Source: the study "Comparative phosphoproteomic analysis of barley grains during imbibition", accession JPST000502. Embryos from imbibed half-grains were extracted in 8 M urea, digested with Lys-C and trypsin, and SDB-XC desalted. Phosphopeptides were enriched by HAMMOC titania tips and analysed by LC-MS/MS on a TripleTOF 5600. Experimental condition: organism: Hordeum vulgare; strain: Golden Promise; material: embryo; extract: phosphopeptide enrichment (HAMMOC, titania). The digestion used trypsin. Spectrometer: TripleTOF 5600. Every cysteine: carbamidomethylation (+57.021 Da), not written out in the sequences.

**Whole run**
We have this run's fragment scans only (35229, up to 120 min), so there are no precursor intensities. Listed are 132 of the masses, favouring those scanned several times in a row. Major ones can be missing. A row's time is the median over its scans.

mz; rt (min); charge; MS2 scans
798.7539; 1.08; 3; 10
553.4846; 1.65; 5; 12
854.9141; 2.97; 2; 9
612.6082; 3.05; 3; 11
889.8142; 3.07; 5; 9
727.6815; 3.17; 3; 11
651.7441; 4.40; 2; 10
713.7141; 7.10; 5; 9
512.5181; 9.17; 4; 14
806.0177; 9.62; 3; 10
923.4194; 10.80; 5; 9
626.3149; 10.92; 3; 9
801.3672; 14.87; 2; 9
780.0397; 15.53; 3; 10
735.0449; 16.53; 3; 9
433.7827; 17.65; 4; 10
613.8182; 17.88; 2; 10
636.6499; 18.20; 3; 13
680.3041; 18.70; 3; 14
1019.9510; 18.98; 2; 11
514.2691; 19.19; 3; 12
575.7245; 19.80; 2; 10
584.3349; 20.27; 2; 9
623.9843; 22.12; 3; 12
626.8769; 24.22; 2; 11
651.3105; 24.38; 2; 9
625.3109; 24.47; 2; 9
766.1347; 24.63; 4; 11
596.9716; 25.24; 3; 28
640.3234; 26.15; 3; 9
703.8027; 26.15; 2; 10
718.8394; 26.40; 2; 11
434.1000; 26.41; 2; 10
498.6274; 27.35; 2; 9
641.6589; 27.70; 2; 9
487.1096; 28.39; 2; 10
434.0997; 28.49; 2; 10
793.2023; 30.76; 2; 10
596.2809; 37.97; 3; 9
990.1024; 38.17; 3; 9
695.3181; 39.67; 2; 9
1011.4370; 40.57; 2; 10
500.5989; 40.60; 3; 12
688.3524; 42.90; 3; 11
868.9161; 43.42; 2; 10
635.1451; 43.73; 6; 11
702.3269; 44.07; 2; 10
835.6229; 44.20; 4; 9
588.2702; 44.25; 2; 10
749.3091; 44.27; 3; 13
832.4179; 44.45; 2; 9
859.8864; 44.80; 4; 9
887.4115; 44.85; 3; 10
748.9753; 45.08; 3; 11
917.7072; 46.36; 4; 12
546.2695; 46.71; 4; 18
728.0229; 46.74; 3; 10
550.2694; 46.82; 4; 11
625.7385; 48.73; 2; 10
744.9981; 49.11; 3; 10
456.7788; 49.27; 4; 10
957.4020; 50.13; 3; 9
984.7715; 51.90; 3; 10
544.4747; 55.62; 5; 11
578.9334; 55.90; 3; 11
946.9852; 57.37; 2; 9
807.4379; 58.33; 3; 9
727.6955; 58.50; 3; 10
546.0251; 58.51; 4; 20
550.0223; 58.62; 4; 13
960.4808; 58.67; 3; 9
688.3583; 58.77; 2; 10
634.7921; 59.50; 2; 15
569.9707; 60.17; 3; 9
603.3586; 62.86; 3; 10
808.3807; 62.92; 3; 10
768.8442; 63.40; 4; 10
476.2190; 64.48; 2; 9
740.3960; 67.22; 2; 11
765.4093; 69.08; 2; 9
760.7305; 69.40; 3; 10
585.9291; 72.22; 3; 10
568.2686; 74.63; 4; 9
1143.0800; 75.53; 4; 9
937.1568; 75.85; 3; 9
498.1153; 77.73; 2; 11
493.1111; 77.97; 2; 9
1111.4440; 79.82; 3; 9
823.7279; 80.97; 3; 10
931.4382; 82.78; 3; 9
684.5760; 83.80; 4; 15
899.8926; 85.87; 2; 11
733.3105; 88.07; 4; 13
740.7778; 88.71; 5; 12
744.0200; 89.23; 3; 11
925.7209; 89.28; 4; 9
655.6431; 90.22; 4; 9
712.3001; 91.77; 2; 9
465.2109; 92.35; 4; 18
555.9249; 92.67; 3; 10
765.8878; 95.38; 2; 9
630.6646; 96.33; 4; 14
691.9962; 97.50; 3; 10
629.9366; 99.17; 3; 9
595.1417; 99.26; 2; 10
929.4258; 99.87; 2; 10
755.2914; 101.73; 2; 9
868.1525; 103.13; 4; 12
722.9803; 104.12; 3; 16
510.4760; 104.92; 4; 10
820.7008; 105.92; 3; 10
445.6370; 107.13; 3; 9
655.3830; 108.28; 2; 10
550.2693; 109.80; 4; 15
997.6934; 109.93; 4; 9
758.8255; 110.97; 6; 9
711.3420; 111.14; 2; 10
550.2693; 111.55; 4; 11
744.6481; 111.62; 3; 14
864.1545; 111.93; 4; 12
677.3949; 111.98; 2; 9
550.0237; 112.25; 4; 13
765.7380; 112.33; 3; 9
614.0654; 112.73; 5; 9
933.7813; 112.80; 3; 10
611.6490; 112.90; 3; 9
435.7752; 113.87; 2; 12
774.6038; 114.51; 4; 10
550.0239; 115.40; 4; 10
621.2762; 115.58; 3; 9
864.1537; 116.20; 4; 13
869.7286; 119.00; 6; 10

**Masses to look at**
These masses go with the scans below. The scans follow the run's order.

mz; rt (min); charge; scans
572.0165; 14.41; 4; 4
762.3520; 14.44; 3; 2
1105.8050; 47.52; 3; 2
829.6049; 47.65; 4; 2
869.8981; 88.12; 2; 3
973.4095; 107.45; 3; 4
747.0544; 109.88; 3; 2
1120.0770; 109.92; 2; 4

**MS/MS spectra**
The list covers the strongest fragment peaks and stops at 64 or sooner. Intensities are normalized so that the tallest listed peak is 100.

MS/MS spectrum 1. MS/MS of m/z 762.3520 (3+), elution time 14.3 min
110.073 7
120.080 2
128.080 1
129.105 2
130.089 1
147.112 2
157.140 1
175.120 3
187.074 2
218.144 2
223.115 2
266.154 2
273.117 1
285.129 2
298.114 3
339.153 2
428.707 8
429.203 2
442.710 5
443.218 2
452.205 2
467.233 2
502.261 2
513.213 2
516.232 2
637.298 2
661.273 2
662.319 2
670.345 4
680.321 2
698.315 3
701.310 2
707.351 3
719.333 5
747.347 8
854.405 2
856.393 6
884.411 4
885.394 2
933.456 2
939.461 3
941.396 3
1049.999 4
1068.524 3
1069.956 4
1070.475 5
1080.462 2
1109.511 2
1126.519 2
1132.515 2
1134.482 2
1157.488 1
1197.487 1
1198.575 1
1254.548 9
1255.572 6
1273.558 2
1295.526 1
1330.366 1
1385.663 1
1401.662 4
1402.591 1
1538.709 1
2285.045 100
ID: GESGRPYHFGEESYREWAK - 0.90
Fragment assignments:
110.073 7 H immonium
120.080 2 F immonium
128.080 1 none
129.105 2 none
130.089 1 y1-NH3
147.112 2 y1
157.140 1 none
175.120 3 none
187.074 2 b2
218.144 2 none
223.115 2 none
266.154 2 none
273.117 1 none
285.129 2 none
298.114 3 none
339.153 2 none
428.707 8 none
429.203 2 none
442.710 5 b8++
443.218 2 none
452.205 2 none
467.233 2 none
502.261 2 none
513.213 2 none
516.232 2 b9++
637.298 2 none
661.273 2 none
662.319 2 none
670.345 4 none
680.321 2 none
698.315 3 none
701.310 2 none
707.351 3 none
719.333 5 none
747.347 8 b7
854.405 2 none
856.393 6 none
884.411 4 b8
885.394 2 none
933.456 2 none
939.461 3 y7
941.396 3 b16++
1049.999 4 y17++
1068.524 3 y8
1069.956 4 b18++
1070.475 5 b10-H2O
1080.462 2 none
1109.511 2 none
1126.519 2 none
1132.515 2 none
1134.482 2 none
1157.488 1 none
1197.487 1 none
1198.575 1 none
1254.548 9 none
1255.572 6 none
1273.558 2 none
1295.526 1 none
1330.366 1 none
1385.663 1 none
1401.662 4 y11
1402.591 1 none
1538.709 1 y12
2285.045 100 parent

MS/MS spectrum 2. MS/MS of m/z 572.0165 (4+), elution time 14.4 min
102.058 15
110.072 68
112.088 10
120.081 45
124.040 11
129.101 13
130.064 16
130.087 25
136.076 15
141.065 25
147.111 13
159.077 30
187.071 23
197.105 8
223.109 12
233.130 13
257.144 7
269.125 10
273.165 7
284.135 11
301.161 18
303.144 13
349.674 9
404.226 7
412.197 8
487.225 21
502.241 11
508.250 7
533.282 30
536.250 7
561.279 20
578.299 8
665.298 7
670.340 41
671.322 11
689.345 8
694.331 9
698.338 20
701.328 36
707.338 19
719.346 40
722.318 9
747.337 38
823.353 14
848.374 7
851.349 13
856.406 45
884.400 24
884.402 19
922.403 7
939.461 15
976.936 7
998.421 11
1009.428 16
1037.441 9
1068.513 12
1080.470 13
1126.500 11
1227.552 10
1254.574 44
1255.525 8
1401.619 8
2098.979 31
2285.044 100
Same neutral mass as scan 1, at another charge and at about the same time. The peaks in common include scan 1's b2, b7, b8, y1, y7 and y8.
ID: GESGRPYHFGEESYREWAK - 0.99
Fragment assignments:
102.058 15 none
110.072 68 H immonium
112.088 10 R-NH3 immonium
120.081 45 F immonium
124.040 11 none
129.101 13 y1-H2O
130.064 16 none
130.087 25 y1-NH3
136.076 15 Y immonium
141.065 25 none
147.111 13 y1
159.077 30 a2
187.071 23 b2
197.105 8 none
223.109 12 none
233.130 13 none
257.144 7 none
269.125 10 none
273.165 7 none
284.135 11 b6-NH3++
301.161 18 internal SGR
303.144 13 none
349.674 9 none
404.226 7 y3
412.197 8 none
487.225 21 b5
502.241 11 none
508.250 7 none
533.282 30 y4
536.250 7 internal ESYR
561.279 20 none
578.299 8 none
665.298 7 none
670.340 41 none
671.322 11 y16+++
689.345 8 none
694.331 9 none
698.338 20 none
701.328 36 y11++
707.338 19 none
719.346 40 a7
722.318 9 none
747.337 38 b7
823.353 14 none
848.374 7 none
851.349 13 none
856.406 45 a8
884.400 24 b8
884.402 19 none
922.403 7 none
939.461 15 y7
976.936 7 none
998.421 11 none
1009.428 16 none
1037.441 9 none
1068.513 12 y8
1080.470 13 none
1126.500 11 none
1227.552 10 none
1254.574 44 y10
1255.525 8 none
1401.619 8 y11
2098.979 31 y17
2285.044 100 parent

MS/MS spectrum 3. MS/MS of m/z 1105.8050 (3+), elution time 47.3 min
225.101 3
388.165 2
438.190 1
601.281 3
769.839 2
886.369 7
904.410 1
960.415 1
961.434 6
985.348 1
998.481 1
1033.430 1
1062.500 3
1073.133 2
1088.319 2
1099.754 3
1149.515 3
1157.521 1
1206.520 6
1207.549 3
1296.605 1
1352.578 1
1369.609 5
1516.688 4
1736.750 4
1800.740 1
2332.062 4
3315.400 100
ID: SHYGGVSESPPS(+79.97)NSIGYFYGSTPENHSSYK - 0.35 or SHYGGVSESPPSNS(+79.97)IGYFYGSTPENHSSYK - 0.30 or SHYGGVSES(+79.97)PPSNSIGYFYGSTPENHSSYK - 0.15 or SHYGGVS(+79.97)ESPPSNSIGYFYGSTPENHSSYK - 0.05
Too few site-determining ions to place the modification firmly.
Fragment assignments, taking the likeliest candidate:
225.101 3 b2
388.165 2 b3
438.190 1 none
601.281 3 b6
769.839 2 b16-H3PO4++
886.369 7 b9-H2O
904.410 1 none
960.415 1 y17-NH3++
961.434 6 y8
985.348 1 none
998.481 1 none
1033.430 1 none
1062.500 3 y9
1073.133 2 parent-H3PO4+++
1088.319 2 none
1099.754 3 none
1149.515 3 y10
1157.521 1 y21-H3PO4++
1206.520 6 y11
1207.549 3 none
1296.605 1 none
1352.578 1 y12-NH3
1369.609 5 y12
1516.688 4 y13
1736.750 4 y15
1800.740 1 none
2332.062 4 none
3315.400 100 parent

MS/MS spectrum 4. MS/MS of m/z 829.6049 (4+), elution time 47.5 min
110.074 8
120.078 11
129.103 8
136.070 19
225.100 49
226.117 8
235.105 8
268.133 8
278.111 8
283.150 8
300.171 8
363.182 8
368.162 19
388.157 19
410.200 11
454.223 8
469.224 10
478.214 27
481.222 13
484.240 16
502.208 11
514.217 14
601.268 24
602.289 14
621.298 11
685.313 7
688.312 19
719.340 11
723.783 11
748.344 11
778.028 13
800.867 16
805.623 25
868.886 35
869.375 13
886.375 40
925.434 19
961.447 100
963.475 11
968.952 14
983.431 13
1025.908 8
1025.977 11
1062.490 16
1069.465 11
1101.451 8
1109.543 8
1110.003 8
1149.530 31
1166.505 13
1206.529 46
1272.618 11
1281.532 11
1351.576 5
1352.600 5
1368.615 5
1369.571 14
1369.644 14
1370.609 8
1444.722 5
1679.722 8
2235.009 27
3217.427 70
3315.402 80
ID: SHYGGVSES(+79.97)PPSNSIGYFYGSTPENHSSYK - 0.98
Fragment assignments:
110.074 8 H immonium
120.078 11 F immonium
129.103 8 y1-H2O
136.070 19 none
225.100 49 b2
226.117 8 none
235.105 8 none
268.133 8 none
278.111 8 none
283.150 8 none
300.171 8 none
363.182 8 none
368.162 19 internal GYF
388.157 19 b3
410.200 11 none
454.223 8 none
469.224 10 none
478.214 27 none
481.222 13 y8++
484.240 16 y4
502.208 11 b5
514.217 14 none
601.268 24 b6
602.289 14 none
621.298 11 y5
685.313 7 y12++
688.312 19 b7
719.340 11 none
723.783 11 none
748.344 11 none
778.028 13 y21+++
800.867 16 none
805.623 25 none
868.886 35 y15++
869.375 13 none
886.375 40 b9-H3PO4
925.434 19 y16++
961.447 100 y8
963.475 11 none
968.952 14 y17++
983.431 13 b10-H3PO4
1025.908 8 none
1025.977 11 y18++
1062.490 16 y9
1069.465 11 y19++
1101.451 8 none
1109.543 8 none
1110.003 8 none
1149.530 31 y10
1166.505 13 none
1206.529 46 y11
1272.618 11 none
1281.532 11 b13-H3PO4
1351.576 5 y12-H2O
1352.600 5 y12-NH3
1368.615 5 b14-H3PO4
1369.571 14 none
1369.644 14 none
1370.609 8 none
1444.722 5 none
1679.722 8 y14
2235.009 27 y20
3217.427 70 none
3315.402 80 parent

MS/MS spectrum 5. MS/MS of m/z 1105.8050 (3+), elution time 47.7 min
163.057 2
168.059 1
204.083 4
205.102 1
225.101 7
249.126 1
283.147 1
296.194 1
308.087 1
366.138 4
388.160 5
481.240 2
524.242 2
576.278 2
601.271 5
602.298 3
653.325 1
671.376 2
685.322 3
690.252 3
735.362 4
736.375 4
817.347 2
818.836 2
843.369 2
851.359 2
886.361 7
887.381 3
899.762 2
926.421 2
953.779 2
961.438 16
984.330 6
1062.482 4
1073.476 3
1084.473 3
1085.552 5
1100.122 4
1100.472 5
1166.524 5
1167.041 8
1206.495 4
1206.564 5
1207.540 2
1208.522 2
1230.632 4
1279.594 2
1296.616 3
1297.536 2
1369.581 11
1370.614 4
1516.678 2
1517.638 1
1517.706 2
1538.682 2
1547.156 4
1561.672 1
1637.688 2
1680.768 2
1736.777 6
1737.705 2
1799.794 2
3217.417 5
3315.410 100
Same neutral mass as scan 4, at another charge and at about the same time. The peaks in common include scan 4's b2, b3, b6, y8 and y9.
ID: SHYGGVSES(+79.97)PPSNSIGYFYGSTPENHSSYK - 0.90
Fragment assignments:
163.057 2 none
168.059 1 none
204.083 4 none
205.102 1 none
225.101 7 b2
249.126 1 none
283.147 1 none
296.194 1 none
308.087 1 none
366.138 4 none
388.160 5 b3
481.240 2 none
524.242 2 none
576.278 2 none
601.271 5 b6
602.298 3 none
653.325 1 none
671.376 2 none
685.322 3 none
690.252 3 none
735.362 4 none
736.375 4 none
817.347 2 b8
818.836 2 b16++
843.369 2 none
851.359 2 none
886.361 7 b9-H3PO4
887.381 3 none
899.762 2 none
926.421 2 none
953.779 2 none
961.438 16 y8
984.330 6 b9
1062.482 4 y9
1073.476 3 none
1084.473 3 none
1085.552 5 none
1100.122 4 parent-NH3+++
1100.472 5 none
1166.524 5 y21++
1167.041 8 none
1206.495 4 none
1206.564 5 none
1207.540 2 none
1208.522 2 none
1230.632 4 none
1279.594 2 none
1296.616 3 none
1297.536 2 none
1369.581 11 y12
1370.614 4 none
1516.678 2 y13
1517.638 1 none
1517.706 2 none
1538.682 2 b16-H3PO4
1547.156 4 none
1561.672 1 none
1637.688 2 none
1680.768 2 none
1736.777 6 y15
1737.705 2 none
1799.794 2 none
3217.417 5 none
3315.410 100 none

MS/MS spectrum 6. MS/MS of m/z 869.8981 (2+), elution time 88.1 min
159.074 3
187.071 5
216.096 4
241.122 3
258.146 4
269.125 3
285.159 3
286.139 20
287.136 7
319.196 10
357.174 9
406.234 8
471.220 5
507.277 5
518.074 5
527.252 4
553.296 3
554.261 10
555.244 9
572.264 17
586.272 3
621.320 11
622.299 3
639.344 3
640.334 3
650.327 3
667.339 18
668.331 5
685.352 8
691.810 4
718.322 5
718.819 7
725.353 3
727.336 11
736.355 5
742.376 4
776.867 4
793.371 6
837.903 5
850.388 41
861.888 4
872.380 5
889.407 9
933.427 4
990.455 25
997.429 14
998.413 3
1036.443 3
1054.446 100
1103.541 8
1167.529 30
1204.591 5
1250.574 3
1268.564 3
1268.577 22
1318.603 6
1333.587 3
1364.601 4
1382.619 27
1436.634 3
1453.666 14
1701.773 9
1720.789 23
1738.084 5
ID: DAVANTLGM(+15.99)GGDNTSTAK - 0.50 or DAVANTLGM(+15.99)GGDNTSATK - 0.45
More than one peptide fits the precursor and some of the fragments.
Fragment assignments, taking the likeliest candidate:
159.074 3 a2
187.071 5 b2
216.096 4 internal NT
241.122 3 none
258.146 4 a3
269.125 3 internal ANT-H2O
285.159 3 none
286.139 20 b3
287.136 7 internal ANT
319.196 10 y3
357.174 9 b4
406.234 8 y4
471.220 5 b5
507.277 5 y5
518.074 5 none
527.252 4 none
553.296 3 none
554.261 10 b6-H2O
555.244 9 b6-NH3
572.264 17 b6
586.272 3 none
621.320 11 y6
622.299 3 none
639.344 3 none
640.334 3 none
650.327 3 none
667.339 18 b7-H2O
668.331 5 b7-NH3
685.352 8 b7
691.810 4 y14++
718.322 5 y7-H2O
718.819 7 y15-NH3++
725.353 3 b8-NH3
727.336 11 y15++
736.355 5 y7
742.376 4 b8
776.867 4 y16++
793.371 6 y8
837.903 5 parent-CH4SO++
850.388 41 y9
861.888 4 none
872.380 5 b9-NH3
889.407 9 b9
933.427 4 y10-CH4SO
990.455 25 none
997.429 14 y10
998.413 3 none
1036.443 3 y11-H2O
1054.446 100 y11
1103.541 8 none
1167.529 30 y12
1204.591 5 none
1250.574 3 y13-H2O
1268.564 3 none
1268.577 22 y13
1318.603 6 none
1333.587 3 b14
1364.601 4 y14-H2O
1382.619 27 y14
1436.634 3 y15-NH3
1453.666 14 y15
1701.773 9 none
1720.789 23 none
1738.084 5 none

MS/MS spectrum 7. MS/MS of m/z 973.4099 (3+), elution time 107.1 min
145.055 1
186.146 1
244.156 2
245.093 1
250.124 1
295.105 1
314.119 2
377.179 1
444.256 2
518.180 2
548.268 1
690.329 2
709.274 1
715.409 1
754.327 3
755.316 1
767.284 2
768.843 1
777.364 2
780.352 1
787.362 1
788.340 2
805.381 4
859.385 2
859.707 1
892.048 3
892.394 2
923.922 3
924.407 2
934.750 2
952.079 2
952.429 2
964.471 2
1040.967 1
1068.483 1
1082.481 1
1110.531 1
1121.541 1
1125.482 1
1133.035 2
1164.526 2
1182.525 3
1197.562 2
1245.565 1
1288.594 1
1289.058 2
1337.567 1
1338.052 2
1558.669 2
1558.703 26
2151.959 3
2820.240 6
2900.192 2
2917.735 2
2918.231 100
ID: M(+15.99)PS(+79.97)QNIADESNVSHDSHEETAVEAPK - 0.90
Fragment assignments:
145.055 1 none
186.146 1 none
244.156 2 none
245.093 1 b2
250.124 1 none
295.105 1 none
314.119 2 b3-H3PO4
377.179 1 none
444.256 2 y4
518.180 2 none
548.268 1 none
690.329 2 none
709.274 1 none
715.409 1 y7
754.327 3 none
755.316 1 none
767.284 2 b6
768.843 1 y14++
777.364 2 none
780.352 1 none
787.362 1 none
788.340 2 none
805.381 4 none
859.385 2 none
859.707 1 none
892.048 3 y24+++
892.394 2 none
923.922 3 none
924.407 2 b17-H3PO4++
934.750 2 none
952.079 2 parent-CH4SO+++
952.429 2 none
964.471 2 none
1040.967 1 y19++
1068.483 1 none
1082.481 1 none
1110.531 1 y10
1121.541 1 none
1125.482 1 none
1133.035 2 y21++
1164.526 2 none
1182.525 3 none
1197.562 2 y11
1245.565 1 y23-NH3++
1288.594 1 y24-H3PO4++
1289.058 2 b24-H3PO4++
1337.567 1 y24++
1338.052 2 b24++
1558.669 2 none
1558.703 26 none
2151.959 3 y20
2820.240 6 none
2900.192 2 none
2917.735 2 none
2918.231 100 parent

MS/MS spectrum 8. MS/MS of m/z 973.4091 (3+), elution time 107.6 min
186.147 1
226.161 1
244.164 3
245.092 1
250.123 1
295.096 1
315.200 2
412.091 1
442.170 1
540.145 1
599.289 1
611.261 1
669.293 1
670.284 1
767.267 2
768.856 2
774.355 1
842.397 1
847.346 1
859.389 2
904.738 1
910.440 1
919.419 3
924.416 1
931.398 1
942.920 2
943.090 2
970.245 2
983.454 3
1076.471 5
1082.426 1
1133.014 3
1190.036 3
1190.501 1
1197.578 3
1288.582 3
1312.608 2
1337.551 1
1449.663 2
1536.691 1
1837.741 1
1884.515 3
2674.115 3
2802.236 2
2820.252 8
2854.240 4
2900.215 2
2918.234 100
The same precursor as scan 7. Shared peaks include that scan's b2, b6, y11, y14++, y21++ and y24++.
ID: M(+15.99)PS(+79.97)QNIADESNVSHDSHEETAVEAPK - 0.90
Fragment assignments:
186.147 1 none
226.161 1 none
244.164 3 y2
245.092 1 b2
250.123 1 none
295.096 1 none
315.200 2 y3
412.091 1 b3
442.170 1 b4-H3PO4
540.145 1 b4
599.289 1 y11++
611.261 1 none
669.293 1 b6-H3PO4
670.284 1 none
767.267 2 b6
768.856 2 y14++
774.355 1 none
842.397 1 none
847.346 1 none
859.389 2 none
904.738 1 none
910.440 1 none
919.419 3 none
924.416 1 none
931.398 1 none
942.920 2 none
943.090 2 none
970.245 2 none
983.454 3 y18++
1076.471 5 y20++
1082.426 1 none
1133.014 3 y21++
1190.036 3 y22++
1190.501 1 none
1197.578 3 y11
1288.582 3 y24-H3PO4++
1312.608 2 y12
1337.551 1 y24++
1449.663 2 y13
1536.691 1 y14
1837.741 1 none
1884.515 3 none
2674.115 3 y24
2802.236 2 none
2820.252 8 none
2854.240 4 none
2900.215 2 none
2918.234 100 none

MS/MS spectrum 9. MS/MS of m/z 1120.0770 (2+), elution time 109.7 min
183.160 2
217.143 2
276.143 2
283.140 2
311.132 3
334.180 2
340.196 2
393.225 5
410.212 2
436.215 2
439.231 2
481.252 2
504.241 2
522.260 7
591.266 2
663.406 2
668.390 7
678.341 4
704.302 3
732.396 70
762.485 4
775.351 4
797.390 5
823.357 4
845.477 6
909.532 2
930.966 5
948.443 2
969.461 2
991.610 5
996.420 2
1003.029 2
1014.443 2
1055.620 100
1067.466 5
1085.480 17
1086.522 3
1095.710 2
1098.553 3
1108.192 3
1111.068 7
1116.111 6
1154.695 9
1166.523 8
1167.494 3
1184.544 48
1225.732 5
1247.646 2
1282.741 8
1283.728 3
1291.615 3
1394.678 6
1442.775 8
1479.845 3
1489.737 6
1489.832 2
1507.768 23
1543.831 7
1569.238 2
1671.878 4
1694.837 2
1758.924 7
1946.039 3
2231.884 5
ID: FYVASQTCGAVPLLPIEVM(+15.99)K - 0.99
Fragment assignments:
183.160 2 none
217.143 2 none
276.143 2 none
283.140 2 a2
311.132 3 none
334.180 2 internal YVA
340.196 2 none
393.225 5 y3
410.212 2 b3
436.215 2 none
439.231 2 none
481.252 2 b4
504.241 2 y4-H2O
522.260 7 y4
591.266 2 none
663.406 2 none
668.390 7 none
678.341 4 b6-H2O
704.302 3 none
732.396 70 y6
762.485 4 none
775.351 4 none
797.390 5 b7
823.357 4 none
845.477 6 y7
909.532 2 none
930.966 5 none
948.443 2 none
969.461 2 none
991.610 5 none
996.420 2 b9-H2O
1003.029 2 none
1014.443 2 b9
1055.620 100 y9
1067.466 5 b10-H2O
1085.480 17 b10
1086.522 3 none
1095.710 2 none
1098.553 3 none
1108.192 3 none
1111.068 7 parent-H2O++
1116.111 6 none
1154.695 9 y10
1166.523 8 b11-H2O
1167.494 3 b11-NH3
1184.544 48 b11
1225.732 5 y11
1247.646 2 none
1282.741 8 y12
1283.728 3 none
1291.615 3 none
1394.678 6 b13
1442.775 8 y13
1479.845 3 none
1489.737 6 b14-H2O
1489.832 2 none
1507.768 23 b14
1543.831 7 y14
1569.238 2 none
1671.878 4 y15
1694.837 2 none
1758.924 7 y16
1946.039 3 b18
2231.884 5 none

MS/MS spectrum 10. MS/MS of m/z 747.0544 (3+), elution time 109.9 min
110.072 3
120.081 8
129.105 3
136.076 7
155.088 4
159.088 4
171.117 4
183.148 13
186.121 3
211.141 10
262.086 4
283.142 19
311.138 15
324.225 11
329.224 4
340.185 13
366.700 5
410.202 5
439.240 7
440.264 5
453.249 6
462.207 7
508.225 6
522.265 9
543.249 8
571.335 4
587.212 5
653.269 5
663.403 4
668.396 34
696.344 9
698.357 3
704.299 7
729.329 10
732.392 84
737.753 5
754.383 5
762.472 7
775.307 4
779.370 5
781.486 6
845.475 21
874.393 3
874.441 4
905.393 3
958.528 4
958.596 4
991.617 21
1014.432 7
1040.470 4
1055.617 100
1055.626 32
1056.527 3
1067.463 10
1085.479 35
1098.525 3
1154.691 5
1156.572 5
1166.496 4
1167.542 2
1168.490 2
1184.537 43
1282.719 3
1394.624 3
The same neutral mass as scan 9, at another charge and at about the same time. The peaks in common include that scan's b10, b11, y4, y6, y7, y9, y10 and y12.
ID: FYVASQTCGAVPLLPIEVM(+15.99)K - 0.99
Fragment assignments:
110.072 3 none
120.081 8 F immonium
129.105 3 none
136.076 7 Y immonium
155.088 4 none
159.088 4 none
171.117 4 none
183.148 13 none
186.121 3 none
211.141 10 none
262.086 4 internal TC
283.142 19 a2
311.138 15 b2
324.225 11 internal PLL
329.224 4 none
340.185 13 internal PIE
366.700 5 y6++
410.202 5 b3
439.240 7 none
440.264 5 none
453.249 6 none
462.207 7 none
508.225 6 none
522.265 9 y4
543.249 8 none
571.335 4 none
587.212 5 none
653.269 5 none
663.403 4 internal PLLPIE
668.396 34 y6-CH4SO
696.344 9 b6
698.357 3 none
704.299 7 none
729.329 10 none
732.392 84 y6
737.753 5 none
754.383 5 none
762.472 7 none
775.307 4 none
779.370 5 b7-H2O
781.486 6 none
845.475 21 y7
874.393 3 none
874.441 4 none
905.393 3 none
958.528 4 none
958.596 4 none
991.617 21 y9-CH4SO
1014.432 7 b9
1040.470 4 none
1055.617 100 y9
1055.626 32 none
1056.527 3 none
1067.463 10 b10-H2O
1085.479 35 b10
1098.525 3 none
1154.691 5 y10
1156.572 5 none
1166.496 4 none
1167.542 2 none
1168.490 2 none
1184.537 43 b11
1282.719 3 y12
1394.624 3 none

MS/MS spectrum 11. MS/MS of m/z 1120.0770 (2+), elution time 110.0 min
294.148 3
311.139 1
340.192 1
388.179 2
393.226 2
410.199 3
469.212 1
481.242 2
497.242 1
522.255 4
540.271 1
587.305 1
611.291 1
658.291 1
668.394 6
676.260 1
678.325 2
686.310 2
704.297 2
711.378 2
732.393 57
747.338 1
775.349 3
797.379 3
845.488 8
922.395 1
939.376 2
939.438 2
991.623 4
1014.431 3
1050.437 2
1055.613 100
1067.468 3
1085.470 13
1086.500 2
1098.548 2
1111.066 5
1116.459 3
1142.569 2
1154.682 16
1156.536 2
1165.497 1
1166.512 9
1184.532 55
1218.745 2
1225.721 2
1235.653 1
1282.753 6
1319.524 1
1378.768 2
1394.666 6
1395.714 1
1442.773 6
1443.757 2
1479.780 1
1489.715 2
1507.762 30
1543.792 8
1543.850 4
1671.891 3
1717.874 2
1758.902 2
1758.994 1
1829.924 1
The same precursor as scan 9 and at about the same time. Recurring here: that scan's y7, y9, y10, y11, y12, y13, y15 and y16.
ID: FYVASQTCGAVPLLPIEVM(+15.99)K - 0.99
Fragment assignments:
294.148 3 y2
311.139 1 b2
340.192 1 none
388.179 2 internal ASQT
393.226 2 none
410.199 3 b3
469.212 1 none
481.242 2 b4
497.242 1 none
522.255 4 y4
540.271 1 none
587.305 1 none
611.291 1 none
658.291 1 none
668.394 6 y6-CH4SO
676.260 1 none
678.325 2 b6-H2O
686.310 2 none
704.297 2 none
711.378 2 none
732.393 57 y6
747.338 1 none
775.349 3 none
797.379 3 b7
845.488 8 y7
922.395 1 none
939.376 2 none
939.438 2 none
991.623 4 none
1014.431 3 b9
1050.437 2 none
1055.613 100 y9
1067.468 3 b10-H2O
1085.470 13 b10
1086.500 2 none
1098.548 2 none
1111.066 5 parent-H2O++
1116.459 3 none
1142.569 2 none
1154.682 16 y10
1156.536 2 a11
1165.497 1 none
1166.512 9 b11-H2O
1184.532 55 b11
1218.745 2 y12-CH4SO
1225.721 2 y11
1235.653 1 none
1282.753 6 y12
1319.524 1 none
1378.768 2 y13-CH4SO
1394.666 6 b13
1395.714 1 none
1442.773 6 y13
1443.757 2 none
1479.780 1 none
1489.715 2 none
1507.762 30 b14
1543.792 8 none
1543.850 4 none
1671.891 3 y15
1717.874 2 b16
1758.902 2 y16
1758.994 1 none
1829.924 1 y17

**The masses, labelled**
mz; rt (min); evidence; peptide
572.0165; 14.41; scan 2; GESGRPYHFGEESYREWAK
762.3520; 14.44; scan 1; GESGRPYHFGEESYREWAK
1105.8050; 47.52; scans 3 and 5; SHYGGVSES(+79.97)PPSNSIGYFYGSTPENHSSYK
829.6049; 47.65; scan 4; SHYGGVSES(+79.97)PPSNSIGYFYGSTPENHSSYK
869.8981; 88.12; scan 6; DAVANTLGM(+15.99)GGDNTSTAK (uncertain)
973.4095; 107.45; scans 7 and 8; M(+15.99)PS(+79.97)QNIADESNVSHDSHEETAVEAPK
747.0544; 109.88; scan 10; FYVASQTCGAVPLLPIEVM(+15.99)K
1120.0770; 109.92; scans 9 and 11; FYVASQTCGAVPLLPIEVM(+15.99)K